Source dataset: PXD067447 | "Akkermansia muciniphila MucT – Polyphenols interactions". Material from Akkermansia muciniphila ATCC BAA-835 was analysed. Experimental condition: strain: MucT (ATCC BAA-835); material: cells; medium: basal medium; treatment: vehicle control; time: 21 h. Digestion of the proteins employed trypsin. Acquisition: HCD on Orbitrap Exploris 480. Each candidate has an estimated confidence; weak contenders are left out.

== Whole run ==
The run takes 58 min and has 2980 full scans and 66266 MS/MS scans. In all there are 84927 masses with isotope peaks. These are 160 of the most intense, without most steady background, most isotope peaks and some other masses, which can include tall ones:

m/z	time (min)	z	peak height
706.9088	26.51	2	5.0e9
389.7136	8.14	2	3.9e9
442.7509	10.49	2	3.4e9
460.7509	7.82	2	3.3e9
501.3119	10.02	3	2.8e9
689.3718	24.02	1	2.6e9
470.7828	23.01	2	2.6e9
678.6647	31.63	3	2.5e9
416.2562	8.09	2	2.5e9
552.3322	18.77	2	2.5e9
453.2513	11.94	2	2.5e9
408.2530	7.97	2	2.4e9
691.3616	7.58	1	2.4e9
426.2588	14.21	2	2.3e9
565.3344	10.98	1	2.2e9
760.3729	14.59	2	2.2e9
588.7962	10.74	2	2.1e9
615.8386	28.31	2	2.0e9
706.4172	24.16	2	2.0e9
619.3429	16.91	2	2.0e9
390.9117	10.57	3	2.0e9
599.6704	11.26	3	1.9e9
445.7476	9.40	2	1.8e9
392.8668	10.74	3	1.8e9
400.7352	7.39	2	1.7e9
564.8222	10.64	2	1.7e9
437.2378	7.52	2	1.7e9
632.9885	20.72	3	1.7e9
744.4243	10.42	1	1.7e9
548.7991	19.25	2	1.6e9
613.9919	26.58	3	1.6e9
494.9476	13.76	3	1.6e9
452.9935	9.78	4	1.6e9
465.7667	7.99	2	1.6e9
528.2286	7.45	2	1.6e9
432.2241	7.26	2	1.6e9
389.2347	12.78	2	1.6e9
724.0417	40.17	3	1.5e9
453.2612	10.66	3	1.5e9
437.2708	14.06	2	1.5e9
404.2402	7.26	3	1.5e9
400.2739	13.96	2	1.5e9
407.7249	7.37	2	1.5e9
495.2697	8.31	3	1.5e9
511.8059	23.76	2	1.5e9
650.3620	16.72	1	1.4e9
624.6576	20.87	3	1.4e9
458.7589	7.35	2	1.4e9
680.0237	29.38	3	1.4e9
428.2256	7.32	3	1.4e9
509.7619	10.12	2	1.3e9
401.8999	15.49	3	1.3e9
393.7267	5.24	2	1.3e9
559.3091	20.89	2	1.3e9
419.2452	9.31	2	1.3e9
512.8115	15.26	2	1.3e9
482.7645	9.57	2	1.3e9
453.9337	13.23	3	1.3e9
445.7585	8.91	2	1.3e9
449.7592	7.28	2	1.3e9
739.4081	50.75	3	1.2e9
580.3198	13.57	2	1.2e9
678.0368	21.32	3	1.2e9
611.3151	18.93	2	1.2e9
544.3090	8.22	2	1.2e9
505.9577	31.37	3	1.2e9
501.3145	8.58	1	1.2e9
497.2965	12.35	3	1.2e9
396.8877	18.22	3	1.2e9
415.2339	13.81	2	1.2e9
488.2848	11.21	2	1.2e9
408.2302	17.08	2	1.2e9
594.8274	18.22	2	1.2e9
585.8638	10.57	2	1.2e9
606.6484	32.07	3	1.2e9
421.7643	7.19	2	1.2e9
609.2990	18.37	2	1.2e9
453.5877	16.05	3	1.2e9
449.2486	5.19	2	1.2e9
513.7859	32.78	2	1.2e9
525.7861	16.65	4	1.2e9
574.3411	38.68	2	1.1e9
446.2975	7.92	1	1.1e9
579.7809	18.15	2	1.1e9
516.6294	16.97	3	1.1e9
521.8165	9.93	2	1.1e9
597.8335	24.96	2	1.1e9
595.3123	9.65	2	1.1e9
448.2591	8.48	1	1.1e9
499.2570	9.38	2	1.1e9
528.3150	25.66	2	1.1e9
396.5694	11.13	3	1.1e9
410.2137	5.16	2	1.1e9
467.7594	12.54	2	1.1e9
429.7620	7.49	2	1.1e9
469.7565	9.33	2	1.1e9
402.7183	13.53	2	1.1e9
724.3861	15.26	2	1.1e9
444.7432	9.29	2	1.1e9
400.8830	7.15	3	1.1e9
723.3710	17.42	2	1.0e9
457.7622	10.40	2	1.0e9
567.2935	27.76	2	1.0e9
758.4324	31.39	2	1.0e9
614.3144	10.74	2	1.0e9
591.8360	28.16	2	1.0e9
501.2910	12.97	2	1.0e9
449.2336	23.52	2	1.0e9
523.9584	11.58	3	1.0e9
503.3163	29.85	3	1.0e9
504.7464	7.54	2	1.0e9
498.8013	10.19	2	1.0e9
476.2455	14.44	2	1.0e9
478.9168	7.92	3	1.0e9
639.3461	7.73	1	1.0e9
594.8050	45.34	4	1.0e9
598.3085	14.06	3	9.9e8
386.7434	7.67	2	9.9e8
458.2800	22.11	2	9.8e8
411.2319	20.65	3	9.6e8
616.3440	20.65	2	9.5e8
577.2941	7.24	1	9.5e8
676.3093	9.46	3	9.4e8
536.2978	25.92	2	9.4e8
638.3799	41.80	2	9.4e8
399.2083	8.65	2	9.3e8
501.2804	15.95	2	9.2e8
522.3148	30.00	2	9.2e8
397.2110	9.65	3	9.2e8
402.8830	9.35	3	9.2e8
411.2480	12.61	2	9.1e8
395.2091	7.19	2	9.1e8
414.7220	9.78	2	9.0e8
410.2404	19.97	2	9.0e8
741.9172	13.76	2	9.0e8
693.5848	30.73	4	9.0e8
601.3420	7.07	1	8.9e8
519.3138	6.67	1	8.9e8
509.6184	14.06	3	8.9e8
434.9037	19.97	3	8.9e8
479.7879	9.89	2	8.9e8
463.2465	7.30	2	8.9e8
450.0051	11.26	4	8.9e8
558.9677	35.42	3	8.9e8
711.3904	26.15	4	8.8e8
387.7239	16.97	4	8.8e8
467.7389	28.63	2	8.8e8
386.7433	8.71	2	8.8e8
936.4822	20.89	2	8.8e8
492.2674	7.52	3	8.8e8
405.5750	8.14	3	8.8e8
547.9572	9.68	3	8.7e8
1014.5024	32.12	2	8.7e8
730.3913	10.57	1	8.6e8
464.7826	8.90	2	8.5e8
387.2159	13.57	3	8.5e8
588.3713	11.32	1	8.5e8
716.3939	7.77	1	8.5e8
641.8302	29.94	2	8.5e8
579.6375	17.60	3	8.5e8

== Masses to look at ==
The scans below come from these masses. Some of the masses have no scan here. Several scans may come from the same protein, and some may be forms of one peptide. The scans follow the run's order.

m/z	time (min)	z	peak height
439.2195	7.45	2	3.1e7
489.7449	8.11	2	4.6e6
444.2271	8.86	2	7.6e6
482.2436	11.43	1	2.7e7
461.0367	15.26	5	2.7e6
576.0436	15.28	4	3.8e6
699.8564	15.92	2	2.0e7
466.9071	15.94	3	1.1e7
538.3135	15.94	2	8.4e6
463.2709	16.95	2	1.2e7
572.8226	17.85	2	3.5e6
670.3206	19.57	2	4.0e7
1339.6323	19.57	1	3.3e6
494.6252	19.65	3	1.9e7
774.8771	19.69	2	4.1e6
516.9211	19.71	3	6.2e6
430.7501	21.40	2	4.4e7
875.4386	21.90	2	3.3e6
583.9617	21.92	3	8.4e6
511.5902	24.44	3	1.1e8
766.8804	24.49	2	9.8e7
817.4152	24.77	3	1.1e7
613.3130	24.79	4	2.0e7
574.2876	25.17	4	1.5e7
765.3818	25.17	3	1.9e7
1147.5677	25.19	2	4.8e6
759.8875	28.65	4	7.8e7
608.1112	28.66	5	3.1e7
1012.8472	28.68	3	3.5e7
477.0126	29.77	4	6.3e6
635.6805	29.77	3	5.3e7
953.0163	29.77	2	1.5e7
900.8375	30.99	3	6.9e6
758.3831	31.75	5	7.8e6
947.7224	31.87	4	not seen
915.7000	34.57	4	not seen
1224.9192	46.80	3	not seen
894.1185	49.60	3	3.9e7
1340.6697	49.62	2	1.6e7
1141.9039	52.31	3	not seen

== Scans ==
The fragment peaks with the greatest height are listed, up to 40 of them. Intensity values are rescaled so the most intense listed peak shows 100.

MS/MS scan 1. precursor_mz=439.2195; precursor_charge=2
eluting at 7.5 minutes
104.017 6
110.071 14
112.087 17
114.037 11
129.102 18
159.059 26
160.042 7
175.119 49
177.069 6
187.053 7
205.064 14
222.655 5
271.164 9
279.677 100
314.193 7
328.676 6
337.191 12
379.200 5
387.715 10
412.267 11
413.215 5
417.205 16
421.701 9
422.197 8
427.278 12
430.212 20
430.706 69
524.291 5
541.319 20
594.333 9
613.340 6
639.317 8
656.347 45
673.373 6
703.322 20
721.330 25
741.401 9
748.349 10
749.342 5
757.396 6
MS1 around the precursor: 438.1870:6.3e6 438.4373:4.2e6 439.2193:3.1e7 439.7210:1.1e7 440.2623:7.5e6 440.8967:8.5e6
Peaks accounted for: 175.119: y(1); 279.677: y(4)(2+); 673.373: y(5); 337.191: y(5)(2+); 387.715: y(6)(2+); 205.064: b(2); 703.322: b(6); 314.193: y(2)-17; 427.278: y(3)-17; 541.319: y(4)-17; 271.164: y(4)-17(2+); 656.347: y(5)-17; 328.676: y(5)-17(2+); 757.396: y(6)-17; 379.200: y(6)-17(2+); 187.053: b(2)-18; 177.069: a(2); 430.212: parent-18(2+); 430.706: parent-17(2+); 112.087: imm. R-17
Hits:
1) CTDNLRR, 0.98

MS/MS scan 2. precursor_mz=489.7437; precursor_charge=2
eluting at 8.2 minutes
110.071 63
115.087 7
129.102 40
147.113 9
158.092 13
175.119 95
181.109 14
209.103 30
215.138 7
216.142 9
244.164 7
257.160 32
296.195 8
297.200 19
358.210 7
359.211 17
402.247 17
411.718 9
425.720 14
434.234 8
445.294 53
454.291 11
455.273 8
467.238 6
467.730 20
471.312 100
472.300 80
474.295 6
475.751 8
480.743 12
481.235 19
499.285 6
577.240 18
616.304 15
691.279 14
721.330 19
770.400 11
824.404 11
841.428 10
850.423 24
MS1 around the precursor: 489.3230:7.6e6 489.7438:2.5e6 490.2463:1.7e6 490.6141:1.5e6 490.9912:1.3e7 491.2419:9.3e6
Peaks accounted for: 175.119: y(1); 402.247: y(3); 721.330: y(6); 577.240: b(5); 691.279: b(6); 158.092: y(1)-17
Hits:
1) TRCTDNLR, 0.99

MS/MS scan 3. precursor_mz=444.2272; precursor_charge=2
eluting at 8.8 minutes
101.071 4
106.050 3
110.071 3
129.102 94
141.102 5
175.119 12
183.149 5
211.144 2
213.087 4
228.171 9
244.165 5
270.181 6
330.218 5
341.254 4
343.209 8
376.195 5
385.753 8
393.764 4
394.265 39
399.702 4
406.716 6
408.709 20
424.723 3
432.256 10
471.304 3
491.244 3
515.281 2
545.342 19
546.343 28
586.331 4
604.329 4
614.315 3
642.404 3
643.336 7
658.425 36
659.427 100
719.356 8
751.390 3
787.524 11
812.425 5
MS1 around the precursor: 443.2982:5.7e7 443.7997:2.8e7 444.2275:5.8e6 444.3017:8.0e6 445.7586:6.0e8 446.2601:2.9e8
Peaks accounted for: 106.050: y(1); 491.244: y(4); 604.329: y(5); 719.356: y(6); 408.709: y(7)(2+); 399.702: y(7)-18(2+); 141.102: a(2); 101.071: imm. Q
Hits:
1) APDIKQES, 0.90
Probably co-isolated: VKLLKER/2 at m/z 443.30, with 175.119: y(1); 228.171: b(2); 341.254: b(3); 432.256: y(3); 545.342: y(4); 658.425: y(5)

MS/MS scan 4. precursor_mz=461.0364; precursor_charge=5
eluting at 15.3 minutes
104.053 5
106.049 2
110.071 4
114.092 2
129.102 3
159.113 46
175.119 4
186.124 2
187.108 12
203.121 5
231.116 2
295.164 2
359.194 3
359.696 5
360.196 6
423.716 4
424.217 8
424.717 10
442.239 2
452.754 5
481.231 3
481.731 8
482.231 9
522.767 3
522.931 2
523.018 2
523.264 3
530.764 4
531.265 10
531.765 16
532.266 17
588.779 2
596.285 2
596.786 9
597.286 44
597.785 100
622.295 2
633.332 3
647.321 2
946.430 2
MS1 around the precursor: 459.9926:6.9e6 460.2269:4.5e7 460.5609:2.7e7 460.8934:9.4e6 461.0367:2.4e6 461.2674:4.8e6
Peaks accounted for: 175.119: y(1); 633.332: y(6); 442.239: y(8)(2+); 295.164: y(8)(3+); 522.931: y(14)(3+); 622.295: b(6); 186.124: a(2); 104.053: imm. M; 110.071: imm. H; 523.264: y(14)(3+) isotope
Hits:
1) NVHAEALADKMTHHLSGGEKR, 0.90

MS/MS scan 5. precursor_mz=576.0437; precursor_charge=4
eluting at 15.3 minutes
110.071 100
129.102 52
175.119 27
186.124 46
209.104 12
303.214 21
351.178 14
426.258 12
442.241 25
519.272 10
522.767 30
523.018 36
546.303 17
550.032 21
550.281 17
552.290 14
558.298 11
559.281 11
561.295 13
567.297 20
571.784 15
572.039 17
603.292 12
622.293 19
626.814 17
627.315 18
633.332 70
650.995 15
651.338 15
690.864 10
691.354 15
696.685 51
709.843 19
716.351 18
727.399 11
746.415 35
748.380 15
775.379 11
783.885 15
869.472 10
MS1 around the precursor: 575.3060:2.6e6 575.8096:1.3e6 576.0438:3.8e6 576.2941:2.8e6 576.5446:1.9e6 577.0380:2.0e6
Same neutral mass as scan 4, in a different charge state and at about the same time. The peaks in common include scan 4's b(6), y(1), y(6) and y(8)(2+).
Peaks accounted for: 175.119: y(1); 303.214: y(2); 546.303: y(5); 633.332: y(6); 746.415: y(7); 442.241: y(8)(2+); 561.295: y(10)(2+); 626.814: y(11)(2+); 690.864: y(12)(2+); 748.380: y(13)(2+); 627.315: y(17)(3+); 650.995: y(18)(3+); 696.685: y(19)(3+); 522.767: y(19)(4+); 351.178: b(3); 622.293: b(6); 709.843: b(13)(2+); 552.290: y(10)-18(2+); 775.379: y(14)-17(2+); 186.124: a(2); 571.784: parent-17(4+); 209.104: internal-HA; 110.071: imm. H; 523.018: y(19)(4+) isotope; 572.039: parent-17(4+) isotope
Hits:
1) NVHAEALADKMTHHLSGGEKR, 0.99

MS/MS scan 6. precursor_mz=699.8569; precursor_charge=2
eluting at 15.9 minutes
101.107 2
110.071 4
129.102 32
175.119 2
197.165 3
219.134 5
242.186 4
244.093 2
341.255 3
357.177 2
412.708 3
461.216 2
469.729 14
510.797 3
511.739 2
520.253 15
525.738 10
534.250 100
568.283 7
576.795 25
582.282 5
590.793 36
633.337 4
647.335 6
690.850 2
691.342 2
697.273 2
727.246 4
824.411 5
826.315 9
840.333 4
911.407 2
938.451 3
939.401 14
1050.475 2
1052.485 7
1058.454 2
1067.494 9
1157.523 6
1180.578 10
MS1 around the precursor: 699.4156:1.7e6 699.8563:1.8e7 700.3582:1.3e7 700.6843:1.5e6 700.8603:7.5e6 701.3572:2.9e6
Peaks accounted for: 219.134: y(2); 1058.454: y(9); 1157.523: y(10); 242.186: b(2); 341.255: b(3); 824.411: b(7); 412.708: b(7)(2+); 938.451: b(8); 469.729: b(8)(2+); 1067.494: b(9); 534.250: b(9)(2+); 1180.578: b(10); 590.793: b(10)(2+); 647.335: b(11)(2+); 461.216: b(8)-17(2+); 1050.475: b(9)-17; 525.738: b(9)-17(2+); 582.282: b(10)-17(2+); 101.107: a(1); 690.850: parent-18(2+); 691.342: parent-17(2+); 244.093: internal-NE; 357.177: internal-NEI; 110.071: imm. H
Hits:
1) KIVCNEHNEIIS, 0.99

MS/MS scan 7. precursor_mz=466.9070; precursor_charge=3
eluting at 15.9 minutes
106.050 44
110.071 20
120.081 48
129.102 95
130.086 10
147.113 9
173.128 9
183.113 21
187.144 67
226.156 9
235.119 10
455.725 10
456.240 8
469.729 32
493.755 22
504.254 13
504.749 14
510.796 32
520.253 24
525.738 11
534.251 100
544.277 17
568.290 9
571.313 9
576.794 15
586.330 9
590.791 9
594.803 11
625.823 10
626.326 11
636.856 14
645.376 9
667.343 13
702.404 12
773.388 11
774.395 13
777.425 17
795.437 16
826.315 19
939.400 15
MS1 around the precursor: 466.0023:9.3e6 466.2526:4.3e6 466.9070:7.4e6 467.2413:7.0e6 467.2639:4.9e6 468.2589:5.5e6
Same neutral mass as scan 6, in a different charge state and at about the same time. Shared peaks include that scan's b(8)(2+), b(9)(2+) and b(10)(2+).
Peaks accounted for: 106.050: y(1); 469.729: b(8)(2+); 534.251: b(9)(2+); 590.791: b(10)(2+); 525.738: b(9)-17(2+); 110.071: imm. H
Hits:
1) KIVCNEHNEIIS, 0.90

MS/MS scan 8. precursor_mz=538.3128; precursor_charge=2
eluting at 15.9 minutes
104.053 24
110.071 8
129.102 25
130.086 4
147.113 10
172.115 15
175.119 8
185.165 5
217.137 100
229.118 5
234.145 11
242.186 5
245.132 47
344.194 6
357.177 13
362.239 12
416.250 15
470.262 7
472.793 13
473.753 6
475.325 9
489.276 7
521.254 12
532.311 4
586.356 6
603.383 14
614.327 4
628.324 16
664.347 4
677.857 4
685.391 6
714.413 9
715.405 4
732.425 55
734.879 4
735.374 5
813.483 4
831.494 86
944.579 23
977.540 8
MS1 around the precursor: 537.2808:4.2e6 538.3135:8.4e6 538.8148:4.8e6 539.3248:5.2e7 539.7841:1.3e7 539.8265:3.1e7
Peaks accounted for: 147.113: y(1); 234.145: y(2); 362.239: y(3); 475.325: y(4); 603.383: y(5); 732.425: y(6); 831.494: y(7); 416.250: y(7)(2+); 944.579: y(8); 472.793: y(8)(2+); 245.132: b(2); 129.102: y(1)-18; 130.086: y(1)-17; 586.356: y(5)-17; 714.413: y(6)-18; 715.405: y(6)-17; 813.483: y(7)-18; 217.137: a(2); 229.118: internal-VE; 242.186: internal-LK; 357.177: internal-VEQ; 470.262: internal-LVEQ; 104.053: imm. M
Hits:
1) MLVEQLKSK, 0.99

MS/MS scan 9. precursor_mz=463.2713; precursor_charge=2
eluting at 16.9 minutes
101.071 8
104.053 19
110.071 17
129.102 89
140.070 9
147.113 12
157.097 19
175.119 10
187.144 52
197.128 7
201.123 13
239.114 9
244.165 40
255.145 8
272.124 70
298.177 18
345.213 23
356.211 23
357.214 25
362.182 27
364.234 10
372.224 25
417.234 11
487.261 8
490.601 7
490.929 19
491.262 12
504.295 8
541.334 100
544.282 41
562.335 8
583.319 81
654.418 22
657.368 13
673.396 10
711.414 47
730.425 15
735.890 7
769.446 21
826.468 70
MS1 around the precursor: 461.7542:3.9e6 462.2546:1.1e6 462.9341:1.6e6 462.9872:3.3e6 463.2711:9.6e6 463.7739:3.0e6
Peaks accounted for: 147.113: y(1); 244.165: y(2); 345.213: y(3); 541.334: y(5); 654.418: y(6); 769.446: y(7); 826.468: y(8); 157.097: b(2); 272.124: b(3); 129.102: a(2); 197.128: internal-PV; 201.123: internal-VT; 298.177: internal-PVT
Hits:
1) VGDIPVTPK, 0.99

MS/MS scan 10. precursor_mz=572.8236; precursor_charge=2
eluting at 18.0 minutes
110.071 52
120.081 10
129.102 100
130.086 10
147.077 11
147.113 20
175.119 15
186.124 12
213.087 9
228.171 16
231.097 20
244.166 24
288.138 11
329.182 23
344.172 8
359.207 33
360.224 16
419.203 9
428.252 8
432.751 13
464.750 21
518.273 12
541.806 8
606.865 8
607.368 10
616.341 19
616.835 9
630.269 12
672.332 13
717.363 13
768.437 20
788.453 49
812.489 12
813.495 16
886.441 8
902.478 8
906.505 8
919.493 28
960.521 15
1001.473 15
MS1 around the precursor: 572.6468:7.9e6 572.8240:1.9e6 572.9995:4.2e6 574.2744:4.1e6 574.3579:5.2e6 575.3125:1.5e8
Peaks accounted for: -
Hits: not identified

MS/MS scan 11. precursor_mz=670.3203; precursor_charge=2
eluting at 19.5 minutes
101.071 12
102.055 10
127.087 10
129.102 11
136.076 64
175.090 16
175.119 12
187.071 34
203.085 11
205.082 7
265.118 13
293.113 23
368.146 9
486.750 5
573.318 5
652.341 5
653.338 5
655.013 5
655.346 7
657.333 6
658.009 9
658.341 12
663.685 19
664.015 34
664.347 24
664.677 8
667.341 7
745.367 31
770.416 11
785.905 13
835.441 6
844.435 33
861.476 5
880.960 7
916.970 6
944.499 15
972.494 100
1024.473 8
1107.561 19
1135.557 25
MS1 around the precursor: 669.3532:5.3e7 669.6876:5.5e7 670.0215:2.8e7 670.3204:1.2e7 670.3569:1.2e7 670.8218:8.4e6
Peaks accounted for: 205.082: y(2); 368.146: y(3); 1024.473: y(9); 203.085: b(2); 573.318: b(5); 745.367: b(7); 844.435: b(8); 972.494: b(9); 486.750: b(9)(2+); 1135.557: b(10); 187.071: y(2)-18; 175.090: a(2); 944.499: a(9); 1107.561: a(10); 265.118: internal-YE-28; 293.113: internal-YE; 101.071: imm. Q; 102.055: imm. E; 136.076: imm. Y
Hits:
1) AMITRGDVQYEG, 0.99

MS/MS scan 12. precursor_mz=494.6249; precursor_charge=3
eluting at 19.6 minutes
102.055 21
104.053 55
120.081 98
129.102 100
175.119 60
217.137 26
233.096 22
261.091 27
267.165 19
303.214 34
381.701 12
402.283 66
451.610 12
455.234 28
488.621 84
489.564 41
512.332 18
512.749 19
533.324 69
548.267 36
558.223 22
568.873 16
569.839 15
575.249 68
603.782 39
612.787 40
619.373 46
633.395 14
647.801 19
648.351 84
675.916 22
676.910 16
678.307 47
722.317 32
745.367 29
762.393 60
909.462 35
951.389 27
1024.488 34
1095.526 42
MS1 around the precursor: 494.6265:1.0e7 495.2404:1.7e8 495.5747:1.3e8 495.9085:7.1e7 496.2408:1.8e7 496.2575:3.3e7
Peaks accounted for: 175.119: y(1); 512.332: y(8)(2+); 568.873: y(9)(2+); 633.395: y(10)(2+); 676.910: y(11)(2+); 451.610: y(11)(3+); 102.055: a(1); 488.621: parent-18(3+)
Hits:
1) ESELVLRVPQRR, 0.90
Probably co-isolated: KMEADFNDMVKR/3 at m/z 495.24, with 303.214: y(2); 402.283: y(3); 533.324: y(4); 575.249: b(5); 648.351: y(5); 722.317: b(6); 762.393: y(6); 909.462: y(7); 951.389: b(8); 1024.488: y(8); 1095.526: y(9)

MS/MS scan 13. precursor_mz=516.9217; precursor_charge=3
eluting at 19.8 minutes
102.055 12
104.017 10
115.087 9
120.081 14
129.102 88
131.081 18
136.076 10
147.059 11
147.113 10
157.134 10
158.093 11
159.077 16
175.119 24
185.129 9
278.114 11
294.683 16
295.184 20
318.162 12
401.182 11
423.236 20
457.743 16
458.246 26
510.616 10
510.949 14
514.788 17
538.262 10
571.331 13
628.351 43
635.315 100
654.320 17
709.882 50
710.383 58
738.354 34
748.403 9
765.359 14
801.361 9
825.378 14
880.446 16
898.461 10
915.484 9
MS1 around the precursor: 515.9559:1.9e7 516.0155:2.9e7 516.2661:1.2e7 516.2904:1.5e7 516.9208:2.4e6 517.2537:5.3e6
Peaks accounted for: 175.119: y(1); 423.236: y(3); 538.262: y(4); 635.315: y(5); 318.162: y(5)(2+); 748.403: y(6); 654.320: b(6); 801.361: b(7); 401.182: b(7)(2+); 158.093: a(2); 102.055: imm. E; 120.081: imm. F
Hits:
1) NAKEPNM(ox)LPDTFR, 0.99

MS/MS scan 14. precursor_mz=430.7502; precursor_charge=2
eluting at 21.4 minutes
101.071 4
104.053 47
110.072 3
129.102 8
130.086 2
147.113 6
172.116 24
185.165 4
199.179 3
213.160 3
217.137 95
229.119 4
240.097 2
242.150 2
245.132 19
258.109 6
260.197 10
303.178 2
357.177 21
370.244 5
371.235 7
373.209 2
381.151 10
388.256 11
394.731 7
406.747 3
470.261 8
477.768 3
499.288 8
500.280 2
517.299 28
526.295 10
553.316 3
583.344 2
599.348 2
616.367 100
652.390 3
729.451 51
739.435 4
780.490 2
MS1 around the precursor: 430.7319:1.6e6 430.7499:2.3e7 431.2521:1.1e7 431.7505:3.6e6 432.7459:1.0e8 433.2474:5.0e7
Compared with scan 8, the neutral mass is about 215.13 Da lighter. Shared peaks include scan 8's b(2) and y(1). Shifted by that mass: that scan's y(4) to 260.197 (y(2) here), y(5) to 388.256 (y(3) here), y(6) to 517.299 (y(4) here), y(7) to 616.367 (y(5) here), y(8) to 729.451 (y(6) here).
Peaks accounted for: 147.113: y(1); 260.197: y(2); 388.256: y(3); 517.299: y(4); 616.367: y(5); 729.451: y(6); 245.132: b(2); 129.102: y(1)-18; 130.086: y(1)-17; 370.244: y(3)-18; 499.288: y(4)-18; 217.137: a(2); 185.165: internal-LV-28; 213.160: internal-LV; 229.119: internal-VE; 240.097: internal-EQ-18; 242.150: internal-QL; 258.109: internal-EQ; 357.177: internal-VEQ; 470.261: internal-LVEQ; 101.071: imm. Q; 104.053: imm. M
Hits:
1) MLVEQLK, 0.99

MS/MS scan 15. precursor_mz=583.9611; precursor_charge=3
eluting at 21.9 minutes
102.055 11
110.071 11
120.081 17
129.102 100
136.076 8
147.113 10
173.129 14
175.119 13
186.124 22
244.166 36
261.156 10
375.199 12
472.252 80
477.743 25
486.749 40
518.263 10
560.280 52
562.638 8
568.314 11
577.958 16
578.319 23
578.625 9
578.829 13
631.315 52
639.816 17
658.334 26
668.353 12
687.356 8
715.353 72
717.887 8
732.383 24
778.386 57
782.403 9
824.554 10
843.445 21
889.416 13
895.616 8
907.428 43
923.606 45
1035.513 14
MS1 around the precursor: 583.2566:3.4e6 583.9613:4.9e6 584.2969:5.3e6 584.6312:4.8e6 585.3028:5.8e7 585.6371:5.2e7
Peaks accounted for: 147.113: y(1); 261.156: y(3); 375.199: y(4); 560.280: y(6); 631.315: y(7); 778.386: y(8); 907.428: y(9); 1035.513: y(10); 518.263: y(10)(2+); 639.816: y(12)(2+); 472.252: b(4); 658.334: b(5); 715.353: b(6); 843.445: b(7); 486.749: b(8)(2+); 129.102: y(1)-18; 186.124: y(2)-18; 889.416: y(9)-18; 477.743: b(8)-18(2+); 687.356: a(6); 577.958: parent-18(3+); 102.055: imm. E; 120.081: imm. F
Hits:
1) RISDWGKEFAGQNGGK, 0.99

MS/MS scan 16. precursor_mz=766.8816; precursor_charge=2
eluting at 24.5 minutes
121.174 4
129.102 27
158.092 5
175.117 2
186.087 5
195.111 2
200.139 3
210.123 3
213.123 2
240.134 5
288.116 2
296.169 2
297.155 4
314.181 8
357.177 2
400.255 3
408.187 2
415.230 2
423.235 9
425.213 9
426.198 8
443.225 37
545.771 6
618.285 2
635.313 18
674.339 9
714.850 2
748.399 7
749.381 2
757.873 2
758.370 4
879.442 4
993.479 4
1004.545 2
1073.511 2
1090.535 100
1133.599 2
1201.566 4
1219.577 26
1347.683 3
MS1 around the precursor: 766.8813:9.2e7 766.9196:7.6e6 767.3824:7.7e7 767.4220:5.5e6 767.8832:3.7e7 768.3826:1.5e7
Against scan 13, this peptide measures about 15.99 Da lighter. Shared peaks include scan 13's y(1), y(3), y(5) and y(6).
Peaks accounted for: 175.117: y(1); 423.235: y(3); 635.313: y(5); 748.399: y(6); 879.442: y(7); 993.479: y(8); 1090.535: y(9); 545.771: y(9)(2+); 1219.577: y(10); 1347.683: y(11); 674.339: y(11)(2+); 186.087: b(2); 314.181: b(3); 443.225: b(4); 618.285: y(5)-17; 1073.511: y(9)-17; 1201.566: y(10)-18; 296.169: b(3)-18; 297.155: b(3)-17; 425.213: b(4)-18; 426.198: b(4)-17; 158.092: a(2); 415.230: a(4); 757.873: parent-18(2+); 758.370: parent-17(2+); 200.139: internal-AK
Hits:
1) NAKEPNMLPDTFR, 0.99

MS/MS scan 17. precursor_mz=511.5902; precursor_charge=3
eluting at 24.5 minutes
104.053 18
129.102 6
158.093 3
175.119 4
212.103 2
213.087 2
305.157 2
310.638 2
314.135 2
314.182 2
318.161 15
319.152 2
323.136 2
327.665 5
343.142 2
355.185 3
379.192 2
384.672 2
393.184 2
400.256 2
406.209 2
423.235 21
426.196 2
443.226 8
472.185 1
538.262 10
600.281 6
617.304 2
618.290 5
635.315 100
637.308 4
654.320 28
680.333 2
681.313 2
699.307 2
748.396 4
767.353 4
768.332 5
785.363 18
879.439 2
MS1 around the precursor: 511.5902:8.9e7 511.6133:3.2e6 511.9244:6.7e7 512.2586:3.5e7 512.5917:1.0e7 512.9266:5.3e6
The same neutral mass as scan 16, at another charge and at about the same time. Recurring here: scan 16's b(3), b(4), y(1), y(3), y(5), y(6) and y(7).
Peaks accounted for: 175.119: y(1); 423.235: y(3); 538.262: y(4); 635.315: y(5); 318.161: y(5)(2+); 748.396: y(6); 879.439: y(7); 314.182: b(3); 443.226: b(4); 654.320: b(6); 327.665: b(6)(2+); 785.363: b(7); 393.184: b(7)(2+); 305.157: y(2)-17; 406.209: y(3)-17; 617.304: y(5)-18; 618.290: y(5)-17; 426.196: b(4)-17; 319.152: b(6)-17(2+); 767.353: b(7)-18; 768.332: b(7)-17; 384.672: b(7)-17(2+); 158.093: a(2); 212.103: internal-PN; 213.087: internal-PD; 314.135: internal-PDT; 343.142: internal-PNM; 472.185: internal-EPNM; 104.053: imm. M
Hits:
1) NAKEPNMLPDTFR, 0.99

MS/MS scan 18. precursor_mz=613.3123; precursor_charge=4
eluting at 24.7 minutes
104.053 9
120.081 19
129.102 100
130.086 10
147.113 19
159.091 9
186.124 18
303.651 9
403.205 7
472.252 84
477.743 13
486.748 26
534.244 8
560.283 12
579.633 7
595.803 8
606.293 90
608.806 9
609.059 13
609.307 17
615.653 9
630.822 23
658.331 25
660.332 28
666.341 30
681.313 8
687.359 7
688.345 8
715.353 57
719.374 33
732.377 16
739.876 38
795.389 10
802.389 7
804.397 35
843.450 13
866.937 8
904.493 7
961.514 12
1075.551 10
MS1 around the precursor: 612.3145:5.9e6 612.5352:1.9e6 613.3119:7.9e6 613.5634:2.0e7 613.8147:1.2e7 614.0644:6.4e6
Against scan 15, this peptide measures about 700.36 Da heavier. Recurring here: that scan's b(4), b(5), b(6), b(7), b(8)(2+) and y(1). Shifted by that mass: scan 15's y(3) to 961.514 (y(10) here), y(4) to 1075.551 (y(11) here).
Peaks accounted for: 147.113: y(1); 606.293: y(6); 303.651: y(6)(2+); 719.374: y(7); 904.493: y(9); 961.514: y(10); 1075.551: y(11); 630.822: y(13)(2+); 666.341: y(14)(2+); 739.876: y(15)(2+); 804.397: y(16)(2+); 660.332: y(19)(3+); 472.252: b(4); 658.331: b(5); 715.353: b(6); 843.450: b(7); 486.748: b(8)(2+); 560.283: b(9)(2+); 595.803: b(10)(2+); 688.345: b(12)(2+); 802.389: b(15)(2+); 615.653: b(17)(3+); 129.102: y(1)-18; 130.086: y(1)-17; 795.389: y(16)-18(2+); 477.743: b(8)-18(2+); 687.359: a(6); 608.806: parent-18(4+); 609.059: parent-17(4+); 186.124: internal-GK; 104.053: imm. M; 120.081: imm. F; 159.091: imm. W; 609.307: parent-17(4+) isotope
Hits:
1) RISDWGKEFAGQNGGKLPSSGMK, 0.99

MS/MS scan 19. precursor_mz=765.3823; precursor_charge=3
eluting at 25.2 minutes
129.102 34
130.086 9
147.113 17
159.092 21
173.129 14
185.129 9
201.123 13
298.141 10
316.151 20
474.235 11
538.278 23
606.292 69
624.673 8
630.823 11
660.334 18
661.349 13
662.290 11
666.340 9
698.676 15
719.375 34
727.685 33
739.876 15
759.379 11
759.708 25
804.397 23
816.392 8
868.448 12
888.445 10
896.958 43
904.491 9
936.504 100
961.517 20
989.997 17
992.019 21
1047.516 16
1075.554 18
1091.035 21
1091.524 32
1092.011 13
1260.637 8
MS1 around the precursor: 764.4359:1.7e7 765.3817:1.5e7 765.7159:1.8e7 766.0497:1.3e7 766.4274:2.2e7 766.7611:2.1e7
Relative to scan 18, this peptide measures about 156.10 Da lighter. The peaks in common include scan 18's y(9), y(10), y(11), y(13)(2+), y(14)(2+), y(15)(2+), y(16)(2+) and y(19)(3+). Moved by the same mass: that scan's b(4) to 316.151 (b(3) here).
Peaks accounted for: 147.113: y(1); 606.292: y(6); 719.375: y(7); 904.491: y(9); 961.517: y(10); 1075.554: y(11); 538.278: y(11)(2+); 1260.637: y(13); 630.823: y(13)(2+); 666.340: y(14)(2+); 739.876: y(15)(2+); 804.397: y(16)(2+); 868.448: y(17)(2+); 896.958: y(18)(2+); 989.997: y(19)(2+); 660.334: y(19)(3+); 1047.516: y(20)(2+); 698.676: y(20)(3+); 1091.035: y(21)(2+); 727.685: y(21)(3+); 201.123: b(2); 316.151: b(3); 816.392: b(7); 1091.524: b(10); 129.102: y(1)-18; 130.086: y(1)-17; 888.445: y(18)-17(2+); 298.141: b(3)-18; 173.129: a(2); 759.379: parent-18(3+); 759.708: parent-17(3+); 159.092: imm. W
Hits:
1) ISDWGKEFAGQNGGKLPSSGMK, 0.99

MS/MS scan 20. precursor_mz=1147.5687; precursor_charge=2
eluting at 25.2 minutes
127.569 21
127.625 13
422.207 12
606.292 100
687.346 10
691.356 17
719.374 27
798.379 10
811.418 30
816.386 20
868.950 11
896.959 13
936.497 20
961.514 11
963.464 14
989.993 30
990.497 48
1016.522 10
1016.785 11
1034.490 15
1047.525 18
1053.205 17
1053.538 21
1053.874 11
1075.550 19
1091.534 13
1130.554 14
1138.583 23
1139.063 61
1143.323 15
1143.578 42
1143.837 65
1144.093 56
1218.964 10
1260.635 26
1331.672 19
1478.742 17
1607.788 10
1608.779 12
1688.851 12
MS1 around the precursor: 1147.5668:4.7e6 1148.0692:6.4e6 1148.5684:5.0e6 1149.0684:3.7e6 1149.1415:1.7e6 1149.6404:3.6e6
Same neutral mass as scan 19, in a different charge state and at about the same time. Shared peaks include scan 19's b(7), y(6), y(7), y(10), y(11), y(13), y(18)(2+) and y(19)(2+).
Peaks accounted for: 422.207: y(4); 606.292: y(6); 719.374: y(7); 961.514: y(10); 1075.550: y(11); 1260.635: y(13); 1331.672: y(14); 1478.742: y(15); 1607.788: y(16); 896.959: y(18)(2+); 989.993: y(19)(2+); 687.346: b(6); 816.386: b(7); 963.464: b(8); 1034.490: b(9); 1688.851: b(16); 798.379: b(7)-18; 1139.063: parent-17(2+); 990.497: y(19)(2+) isotope; 1608.779: y(16) isotope
Hits:
1) ISDWGKEFAGQNGGKLPSSGMK, 0.99

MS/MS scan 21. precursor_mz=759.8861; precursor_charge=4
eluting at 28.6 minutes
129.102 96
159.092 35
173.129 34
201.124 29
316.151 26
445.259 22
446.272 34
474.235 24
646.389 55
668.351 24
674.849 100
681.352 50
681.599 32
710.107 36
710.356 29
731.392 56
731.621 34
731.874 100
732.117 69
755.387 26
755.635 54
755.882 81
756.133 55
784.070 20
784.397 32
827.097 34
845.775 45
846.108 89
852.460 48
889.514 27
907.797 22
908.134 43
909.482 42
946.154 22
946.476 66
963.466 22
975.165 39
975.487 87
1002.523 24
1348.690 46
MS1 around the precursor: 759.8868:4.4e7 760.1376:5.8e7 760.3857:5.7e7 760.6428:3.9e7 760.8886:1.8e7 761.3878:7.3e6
Relative to scan 19, this peptide measures about 742.39 Da heavier. The peaks in common include scan 19's b(2) and b(3). Moved by the same mass, divided by the ion's charge: that scan's y(1) to 889.514 (y(8) here), y(6) to 1348.690 (y(13) here), y(11)(2+) to 909.482 (y(18)(2+) here), y(19)(3+) to 907.797 (y(26)(3+) here).
Peaks accounted for: 446.272: y(4); 646.389: y(6); 889.514: y(8); 445.259: y(8)(2+); 1348.690: y(13); 674.849: y(13)(2+); 731.392: y(14)(2+); 852.460: y(17)(2+); 909.482: y(18)(2+); 668.351: y(20)(3+); 784.070: y(23)(3+); 845.775: y(25)(3+); 907.797: y(26)(3+); 731.621: y(28)(4+); 201.124: b(2); 316.151: b(3); 963.466: b(8); 173.129: a(2); 755.387: parent-18(4+); 755.635: parent-17(4+); 159.092: imm. W; 731.874: y(28)(4+) isotope; 755.882: parent-17(4+) isotope; 756.133: parent-17(4+) 2nd isotope; 846.108: y(25)(3+) isotope; 908.134: y(26)(3+) isotope
Hits:
1) ISDWGKEFAGQNGGKLPSSGMKDSLLSAR, 0.99

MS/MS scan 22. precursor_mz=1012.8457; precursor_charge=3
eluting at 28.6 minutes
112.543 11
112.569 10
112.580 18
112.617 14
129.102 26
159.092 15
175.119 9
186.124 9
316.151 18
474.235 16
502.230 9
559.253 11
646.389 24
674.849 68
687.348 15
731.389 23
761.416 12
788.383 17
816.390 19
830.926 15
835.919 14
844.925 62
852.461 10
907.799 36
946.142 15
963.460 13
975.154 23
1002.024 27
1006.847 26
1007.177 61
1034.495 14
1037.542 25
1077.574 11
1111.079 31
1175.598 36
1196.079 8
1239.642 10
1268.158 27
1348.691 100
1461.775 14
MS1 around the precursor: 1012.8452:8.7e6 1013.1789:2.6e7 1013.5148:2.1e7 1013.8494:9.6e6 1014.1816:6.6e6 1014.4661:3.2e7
The same neutral mass as scan 21, in a different charge state and at about the same time. Recurring here: scan 21's b(3), b(8), y(6), y(13), y(13)(2+), y(14)(2+), y(17)(2+) and y(26)(3+).
Peaks accounted for: 175.119: y(1); 646.389: y(6); 761.416: y(7); 1077.574: y(10); 1348.691: y(13); 674.849: y(13)(2+); 1461.775: y(14); 731.389: y(14)(2+); 852.461: y(17)(2+); 1002.024: y(20)(2+); 1037.542: y(21)(2+); 1111.079: y(22)(2+); 1175.598: y(23)(2+); 1239.642: y(24)(2+); 1268.158: y(25)(2+); 907.799: y(26)(3+); 946.142: y(27)(3+); 975.154: y(28)(3+); 316.151: b(3); 502.230: b(4); 559.253: b(5); 687.348: b(6); 816.390: b(7); 963.460: b(8); 1034.495: b(9); 788.383: b(15)(2+); 844.925: b(16)(2+); 1196.079: b(23)(2+); 835.919: b(16)-18(2+); 474.235: a(4); 1006.847: parent-18(3+); 1007.177: parent-17(3+); 186.124: internal-GK; 159.092: imm. W
Hits:
1) ISDWGKEFAGQNGGKLPSSGMKDSLLSAR, 0.99

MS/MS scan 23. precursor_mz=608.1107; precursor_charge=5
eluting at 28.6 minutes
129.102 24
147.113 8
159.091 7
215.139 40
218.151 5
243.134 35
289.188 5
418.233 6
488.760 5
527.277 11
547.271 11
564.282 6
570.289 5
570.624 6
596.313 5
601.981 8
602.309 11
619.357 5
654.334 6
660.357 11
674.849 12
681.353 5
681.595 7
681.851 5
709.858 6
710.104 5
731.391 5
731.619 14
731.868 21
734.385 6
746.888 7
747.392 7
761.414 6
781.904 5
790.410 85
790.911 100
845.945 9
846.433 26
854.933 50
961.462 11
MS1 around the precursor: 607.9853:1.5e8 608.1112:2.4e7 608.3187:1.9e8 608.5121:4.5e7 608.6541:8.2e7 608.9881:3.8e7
Same neutral mass as scan 22, at another charge and at about the same time. Shared peaks include scan 22's y(7), y(13)(2+) and y(14)(2+).
Peaks accounted for: 761.414: y(7); 674.849: y(13)(2+); 731.391: y(14)(2+); 159.091: imm. W
Hits:
1) ISDWGKEFAGQNGGKLPSSGMKDSLLSAR, 0.60
2) anything else, 0.40
Probably co-isolated: IESGKFAKDWLEEAAK/3 at m/z 607.98, with 147.113: y(1); 218.151: y(2); 243.134: b(2); 289.188: y(3); 418.233: y(4); 547.271: y(5); 660.357: y(6); 846.433: y(7); 961.462: y(8)

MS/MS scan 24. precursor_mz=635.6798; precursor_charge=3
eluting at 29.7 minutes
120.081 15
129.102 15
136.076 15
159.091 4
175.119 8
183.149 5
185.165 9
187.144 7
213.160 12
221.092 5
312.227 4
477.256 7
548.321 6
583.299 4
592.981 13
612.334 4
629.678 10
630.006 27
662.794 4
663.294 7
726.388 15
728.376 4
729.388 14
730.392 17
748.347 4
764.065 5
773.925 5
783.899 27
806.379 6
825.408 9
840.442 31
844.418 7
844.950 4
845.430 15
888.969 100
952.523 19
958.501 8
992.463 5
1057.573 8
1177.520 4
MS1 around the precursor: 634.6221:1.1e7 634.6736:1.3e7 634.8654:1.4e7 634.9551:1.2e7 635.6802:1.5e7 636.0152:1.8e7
Peaks accounted for: 175.119: y(1); 952.523: y(8); 612.334: y(10)(2+); 726.388: y(12)(2+); 783.899: y(13)(2+); 840.442: y(14)(2+); 888.969: y(15)(2+); 592.981: y(15)(3+); 477.256: b(8)(2+); 629.678: parent-18(3+); 630.006: parent-17(3+); 120.081: imm. F; 136.076: imm. Y
Hits:
1) KPLDVERDPSGIFYIR, 0.90

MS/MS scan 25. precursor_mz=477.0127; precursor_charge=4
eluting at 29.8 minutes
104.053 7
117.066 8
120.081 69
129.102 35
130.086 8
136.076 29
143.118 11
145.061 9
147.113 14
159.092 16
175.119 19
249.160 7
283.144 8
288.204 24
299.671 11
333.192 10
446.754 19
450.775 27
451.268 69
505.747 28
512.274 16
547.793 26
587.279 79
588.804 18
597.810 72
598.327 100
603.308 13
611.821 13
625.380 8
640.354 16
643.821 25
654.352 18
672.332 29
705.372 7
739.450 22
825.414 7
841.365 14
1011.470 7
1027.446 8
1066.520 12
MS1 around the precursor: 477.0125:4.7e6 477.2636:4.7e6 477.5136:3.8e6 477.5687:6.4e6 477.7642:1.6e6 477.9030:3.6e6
Peaks accounted for: 175.119: y(1); 288.204: y(2); 451.268: y(3); 299.671: y(4)(2+); 597.810: b(11)(2+); 654.352: b(12)(2+); 588.804: b(11)-18(2+); 117.066: internal-SG-28; 145.061: internal-SG; 120.081: imm. F; 136.076: imm. Y
Hits:
1) KPLDVERDPSGIFYIR, 0.90

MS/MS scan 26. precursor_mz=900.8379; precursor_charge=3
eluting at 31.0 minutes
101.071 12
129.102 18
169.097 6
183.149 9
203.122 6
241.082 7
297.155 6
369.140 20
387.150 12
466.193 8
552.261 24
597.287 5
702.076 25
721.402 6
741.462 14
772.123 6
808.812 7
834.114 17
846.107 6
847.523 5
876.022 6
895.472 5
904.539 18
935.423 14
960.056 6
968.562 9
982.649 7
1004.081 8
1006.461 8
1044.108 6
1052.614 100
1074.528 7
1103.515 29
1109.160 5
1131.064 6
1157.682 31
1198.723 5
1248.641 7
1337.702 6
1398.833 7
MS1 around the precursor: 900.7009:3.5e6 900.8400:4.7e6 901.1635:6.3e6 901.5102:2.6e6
Peaks accounted for: 741.462: y(6); 982.649: y(8); 1198.723: y(10); 1398.833: y(12); 847.523: y(15)(2+); 876.022: y(16)(2+); 904.539: y(17)(2+); 968.562: y(18)(2+); 1004.081: y(19)(2+); 1052.614: y(20)(2+); 1109.160: y(21)(2+); 1157.682: y(22)(2+); 772.123: y(22)(3+); 387.150: b(3); 597.287: b(5); 960.056: y(18)-17(2+); 1044.108: y(20)-17(2+); 241.082: b(2)-18; 369.140: b(3)-18; 466.193: b(4)-18; 169.097: internal-PA; 297.155: internal-PAQ; 101.071: imm. Q
Hits:
1) EEQPLPAQGGPVVSITDLKPVKLER, 0.99

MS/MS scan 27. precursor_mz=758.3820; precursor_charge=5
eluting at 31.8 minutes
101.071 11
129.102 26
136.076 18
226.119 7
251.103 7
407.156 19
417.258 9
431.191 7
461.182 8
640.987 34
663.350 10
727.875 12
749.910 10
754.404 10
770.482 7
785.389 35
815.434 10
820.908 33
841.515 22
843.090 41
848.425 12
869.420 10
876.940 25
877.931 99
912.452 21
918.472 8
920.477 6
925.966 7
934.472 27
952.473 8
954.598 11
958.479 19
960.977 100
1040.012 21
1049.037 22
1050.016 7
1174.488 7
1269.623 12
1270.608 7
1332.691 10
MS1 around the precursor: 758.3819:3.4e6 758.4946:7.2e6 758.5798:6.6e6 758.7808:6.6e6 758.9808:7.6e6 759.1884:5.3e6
Peaks accounted for: 417.258: y(3); 918.472: y(7); 1269.623: y(10); 848.425: y(14)(2+); 876.940: y(15)(2+); 912.452: y(16)(2+); 960.977: y(17)(2+); 640.987: y(17)(3+); 461.182: b(4); 663.350: b(12)(2+); 727.875: b(13)(2+); 785.389: b(14)(2+); 820.908: b(15)(2+); 877.931: b(16)(2+); 934.472: b(17)(2+); 129.102: y(1)-18; 952.473: y(17)-17(2+); 925.966: b(17)-17(2+); 226.119: internal-PAG; 251.103: internal-SY; 136.076: imm. Y
Hits:
1) CKNDKRPEILGAEDANLPAGPDTISYTSWLDNRK, 0.90

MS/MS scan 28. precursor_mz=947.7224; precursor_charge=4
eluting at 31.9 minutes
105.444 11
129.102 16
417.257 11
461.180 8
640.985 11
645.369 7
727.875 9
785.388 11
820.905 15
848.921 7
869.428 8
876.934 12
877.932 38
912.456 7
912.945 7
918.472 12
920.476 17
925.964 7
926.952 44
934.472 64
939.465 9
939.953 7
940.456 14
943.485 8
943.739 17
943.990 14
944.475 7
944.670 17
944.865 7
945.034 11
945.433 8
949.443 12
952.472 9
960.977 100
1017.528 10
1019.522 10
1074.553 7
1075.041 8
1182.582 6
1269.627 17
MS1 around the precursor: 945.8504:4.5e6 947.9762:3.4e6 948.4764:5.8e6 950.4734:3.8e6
Same neutral mass as scan 27, at another charge and at about the same time. Shared peaks include that scan's b(17)(2+), y(3), y(7), y(10), y(15)(2+), y(16)(2+), y(17)(2+) and y(17)(3+).
Peaks accounted for: 417.257: y(3); 645.369: y(5); 918.472: y(7); 1019.522: y(8); 1182.582: y(9); 1269.627: y(10); 876.934: y(15)(2+); 912.456: y(16)(2+); 960.977: y(17)(2+); 640.985: y(17)(3+); 1017.528: y(18)(2+); 1074.553: y(19)(2+); 461.180: b(4); 727.875: b(13)(2+); 785.388: b(14)(2+); 820.905: b(15)(2+); 877.932: b(16)(2+); 934.472: b(17)(2+); 869.428: b(25)(3+); 129.102: y(1)-18; 952.472: y(17)-17(2+); 925.964: b(17)-17(2+); 943.485: parent-17(4+); 943.739: parent-17(4+) isotope; 943.990: parent-17(4+) 2nd isotope
Hits:
1) CKNDKRPEILGAEDANLPAGPDTISYTSWLDNRK, 0.90

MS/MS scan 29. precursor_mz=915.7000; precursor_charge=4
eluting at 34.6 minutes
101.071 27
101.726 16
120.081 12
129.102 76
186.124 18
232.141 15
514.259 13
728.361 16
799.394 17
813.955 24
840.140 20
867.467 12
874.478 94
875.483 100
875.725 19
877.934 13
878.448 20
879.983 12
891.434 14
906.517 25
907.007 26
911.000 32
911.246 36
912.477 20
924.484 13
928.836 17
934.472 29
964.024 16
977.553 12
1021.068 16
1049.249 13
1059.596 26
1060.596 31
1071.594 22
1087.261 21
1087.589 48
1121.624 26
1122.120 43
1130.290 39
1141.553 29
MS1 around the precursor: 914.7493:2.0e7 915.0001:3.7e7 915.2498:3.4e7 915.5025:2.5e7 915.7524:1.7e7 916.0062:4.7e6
Relative to scan 28, the neutral mass is about 128.09 Da lighter. Shared peaks include scan 28's b(16)(2+) and b(17)(2+). Shifted by that mass: that scan's y(8) to 891.434 (y(7) here).
Peaks accounted for: 891.434: y(7); 877.934: b(16)(2+); 934.472: b(17)(2+); 728.361: b(6)-17
Hits:
1) CKNDKRPEILGAEDANLPAGPDTISYTSWLDNR, 0.60
2) anything else, 0.40
Probably co-isolated: AAQKDDVAIIDFKTTLDGKPVAEAVGKPVGFLEGR/4 at m/z 914.75, with 232.141: y(2); 514.259: b(5); 799.394: b(8); 874.478: y(8); 912.477: b(9); 1059.596: y(10)

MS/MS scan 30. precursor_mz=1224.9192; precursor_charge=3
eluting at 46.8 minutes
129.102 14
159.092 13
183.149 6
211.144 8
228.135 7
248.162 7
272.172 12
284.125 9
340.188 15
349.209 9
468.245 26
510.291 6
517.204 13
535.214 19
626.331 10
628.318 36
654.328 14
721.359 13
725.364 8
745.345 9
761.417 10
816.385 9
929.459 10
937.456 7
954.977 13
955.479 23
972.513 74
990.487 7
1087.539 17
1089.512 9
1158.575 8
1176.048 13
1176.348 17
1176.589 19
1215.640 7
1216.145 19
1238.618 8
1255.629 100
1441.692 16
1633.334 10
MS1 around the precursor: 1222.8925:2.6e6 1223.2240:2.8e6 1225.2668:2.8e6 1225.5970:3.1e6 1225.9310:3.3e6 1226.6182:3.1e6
Peaks accounted for: 248.162: y(2); 349.209: y(3); 761.417: y(7); 972.513: y(9); 1087.539: y(10); 1158.575: y(11); 1255.629: y(12); 628.318: y(12)(2+); 1441.692: y(13); 721.359: y(13)(2+); 954.977: y(17)(2+); 990.487: y(18)(2+); 535.214: b(6); 745.345: b(8); 816.385: b(9); 129.102: y(1)-18; 955.479: y(9)-17; 517.204: b(6)-18; 183.149: internal-PL-28; 211.144: internal-PL; 284.125: internal-PAD; 340.188: internal-PLE; 468.245: internal-PLEQ; 510.291: internal-PLALD; 654.328: internal-PLEQW; 159.092: imm. W
Hits:
1) GGGDTFPLALDSGSSLSMAPLEQWPADPNGNQLTTK, 0.90

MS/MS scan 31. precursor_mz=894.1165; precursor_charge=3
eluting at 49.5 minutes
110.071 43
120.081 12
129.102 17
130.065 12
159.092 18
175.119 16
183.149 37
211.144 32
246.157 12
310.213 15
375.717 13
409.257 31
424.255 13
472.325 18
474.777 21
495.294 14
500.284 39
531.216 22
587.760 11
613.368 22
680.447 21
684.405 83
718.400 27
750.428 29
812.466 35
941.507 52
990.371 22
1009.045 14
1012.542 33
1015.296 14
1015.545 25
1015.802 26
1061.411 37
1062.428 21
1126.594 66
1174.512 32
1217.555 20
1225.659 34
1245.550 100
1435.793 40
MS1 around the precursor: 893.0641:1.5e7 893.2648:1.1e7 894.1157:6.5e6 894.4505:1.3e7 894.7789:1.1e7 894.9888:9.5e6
Peaks accounted for: 175.119: y(1); 246.157: y(2); 472.325: y(4); 684.405: y(6); 812.466: y(7); 941.507: y(8); 1012.542: y(9); 1126.594: y(10); 1225.659: y(11); 1435.793: y(13); 718.400: y(13)(2+); 531.216: b(8)(2+); 1174.512: b(9); 587.760: b(9)(2+); 1245.550: b(10); 1217.555: a(10); 183.149: internal-PI-28; 211.144: internal-PI; 310.213: internal-PIV; 424.255: internal-PIVN; 495.294: internal-PIVNA; 159.092: imm. W
Hits:
1) ECRNWWDALAPIVNAEQPDLIAR, 0.99

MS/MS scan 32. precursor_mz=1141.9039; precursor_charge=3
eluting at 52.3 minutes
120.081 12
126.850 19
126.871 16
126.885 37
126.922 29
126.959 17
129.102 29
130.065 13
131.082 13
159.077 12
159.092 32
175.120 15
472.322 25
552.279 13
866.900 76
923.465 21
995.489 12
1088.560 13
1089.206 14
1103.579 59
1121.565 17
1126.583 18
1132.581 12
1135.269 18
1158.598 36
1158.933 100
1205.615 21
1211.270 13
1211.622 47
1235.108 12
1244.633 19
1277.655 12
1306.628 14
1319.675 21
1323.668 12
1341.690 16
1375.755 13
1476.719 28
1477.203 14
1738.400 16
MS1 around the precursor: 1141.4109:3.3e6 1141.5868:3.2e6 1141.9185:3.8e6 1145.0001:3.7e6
Peaks accounted for: -
Hits: no peptide assigned

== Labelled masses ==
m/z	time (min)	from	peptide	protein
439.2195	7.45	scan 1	CTDNLRR	Prepilin-type N-terminal cleavage/methylation domain-containing protein (B2UPC3)
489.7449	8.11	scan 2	TRCTDNLR	Prepilin-type N-terminal cleavage/methylation domain-containing protein (B2UPC3)
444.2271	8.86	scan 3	APDIKQES	Aspartyl protease (B2UNU1)
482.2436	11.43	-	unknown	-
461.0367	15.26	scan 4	NVHAEALADKMTHHLSGGEKR	Cobalt ABC transporter, ATPase subunit (B2URD8)
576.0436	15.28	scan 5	NVHAEALADKMTHHLSGGEKR	Cobalt ABC transporter, ATPase subunit (B2URD8)
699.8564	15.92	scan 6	KIVCNEHNEIIS	panD
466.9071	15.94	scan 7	KIVCNEHNEIIS	panD
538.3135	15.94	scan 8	MLVEQLKSK	panD
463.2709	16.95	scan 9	VGDIPVTPK	Cobalt ABC transporter, ATPase subunit (B2URD8)
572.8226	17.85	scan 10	unknown	-
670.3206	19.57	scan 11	AMITRGDVQYEG	panD
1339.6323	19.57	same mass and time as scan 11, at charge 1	AMITRGDVQYEG	panD
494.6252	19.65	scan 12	ESELVLRVPQRR	-
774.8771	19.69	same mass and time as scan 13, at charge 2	NAKEPNM(ox)LPDTFR	Prepilin-type N-terminal cleavage/methylation domain-containing protein (B2UPC3)
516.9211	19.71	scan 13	NAKEPNM(ox)LPDTFR	Prepilin-type N-terminal cleavage/methylation domain-containing protein (B2UPC3)
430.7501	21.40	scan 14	MLVEQLK	panD
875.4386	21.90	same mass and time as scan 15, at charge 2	RISDWGKEFAGQNGGK	Prepilin-type N-terminal cleavage/methylation domain-containing protein (B2UPC3)
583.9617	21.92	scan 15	RISDWGKEFAGQNGGK	Prepilin-type N-terminal cleavage/methylation domain-containing protein (B2UPC3)
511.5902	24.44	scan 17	NAKEPNMLPDTFR	Prepilin-type N-terminal cleavage/methylation domain-containing protein (B2UPC3)
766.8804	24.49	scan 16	NAKEPNMLPDTFR	Prepilin-type N-terminal cleavage/methylation domain-containing protein (B2UPC3)
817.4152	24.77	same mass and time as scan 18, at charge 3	RISDWGKEFAGQNGGKLPSSGMK	Prepilin-type N-terminal cleavage/methylation domain-containing protein (B2UPC3)
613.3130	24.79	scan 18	RISDWGKEFAGQNGGKLPSSGMK	Prepilin-type N-terminal cleavage/methylation domain-containing protein (B2UPC3)
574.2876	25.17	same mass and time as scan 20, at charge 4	ISDWGKEFAGQNGGKLPSSGMK	Prepilin-type N-terminal cleavage/methylation domain-containing protein (B2UPC3)
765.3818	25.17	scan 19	ISDWGKEFAGQNGGKLPSSGMK	Prepilin-type N-terminal cleavage/methylation domain-containing protein (B2UPC3)
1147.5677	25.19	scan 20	ISDWGKEFAGQNGGKLPSSGMK	Prepilin-type N-terminal cleavage/methylation domain-containing protein (B2UPC3)
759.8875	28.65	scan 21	ISDWGKEFAGQNGGKLPSSGMKDSLLSAR	Prepilin-type N-terminal cleavage/methylation domain-containing protein (B2UPC3)
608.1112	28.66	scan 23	ISDWGKEFAGQNGGKLPSSGMKDSLLSAR (uncertain)	Prepilin-type N-terminal cleavage/methylation domain-containing protein (B2UPC3), if the peptide is right
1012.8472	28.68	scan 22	ISDWGKEFAGQNGGKLPSSGMKDSLLSAR	Prepilin-type N-terminal cleavage/methylation domain-containing protein (B2UPC3)
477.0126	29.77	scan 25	KPLDVERDPSGIFYIR	Aspartyl protease (B2UNU1)
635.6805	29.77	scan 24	KPLDVERDPSGIFYIR	Aspartyl protease (B2UNU1)
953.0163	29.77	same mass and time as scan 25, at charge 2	KPLDVERDPSGIFYIR	Aspartyl protease (B2UNU1)
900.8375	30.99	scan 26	EEQPLPAQGGPVVSITDLKPVKLER	Aspartyl protease (B2UNU1)
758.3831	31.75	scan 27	CKNDKRPEILGAEDANLPAGPDTISYTSWLDNRK	Prepilin-type N-terminal cleavage/methylation domain-containing protein (B2UPC3)
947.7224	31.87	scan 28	CKNDKRPEILGAEDANLPAGPDTISYTSWLDNRK	Prepilin-type N-terminal cleavage/methylation domain-containing protein (B2UPC3)
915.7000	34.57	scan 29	CKNDKRPEILGAEDANLPAGPDTISYTSWLDNR (uncertain)	Prepilin-type N-terminal cleavage/methylation domain-containing protein (B2UPC3), if the peptide is right
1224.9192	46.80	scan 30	GGGDTFPLALDSGSSLSMAPLEQWPADPNGNQLTTK	Aspartyl protease (B2UNU1)
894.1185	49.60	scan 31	ECRNWWDALAPIVNAEQPDLIAR	Prepilin-type N-terminal cleavage/methylation domain-containing protein (B2UPC3)
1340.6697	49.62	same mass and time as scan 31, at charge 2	ECRNWWDALAPIVNAEQPDLIAR	Prepilin-type N-terminal cleavage/methylation domain-containing protein (B2UPC3)
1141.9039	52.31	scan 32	unknown	-

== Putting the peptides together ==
- Scans 1, 2, 13, 15, 16, 17, 18, 19, 20, 21, 22, 27, 28 and 31: 9 peptides of Prepilin-type N-terminal cleavage/methylation domain-containing protein (Amuc_0563, B2UPC3). These scans cover residues 46-153 of its 227 residues. Scans 23 and 29 may belong here too.
- Scans 3, 24, 25, 26 and 30: 4 peptides of Aspartyl protease (Amuc_0473, B2UNU1). These scans cover residues 25-49, 181-196, 200-235 and 316-323 of its 323 residues.
- Scans 4, 5 and 9: 2 peptides of Cobalt ABC transporter, ATPase subunit (Amuc_1198, B2URD8). These scans cover residues 65-73 and 126-146 of its 256 residues.
- Scans 6, 7, 8, 11 and 14: 4 peptides of Aspartate 1-decarboxylase (panD, B2UQ48). These scans cover residues 1-9, 13-24 and 101-112 of its 112 residues.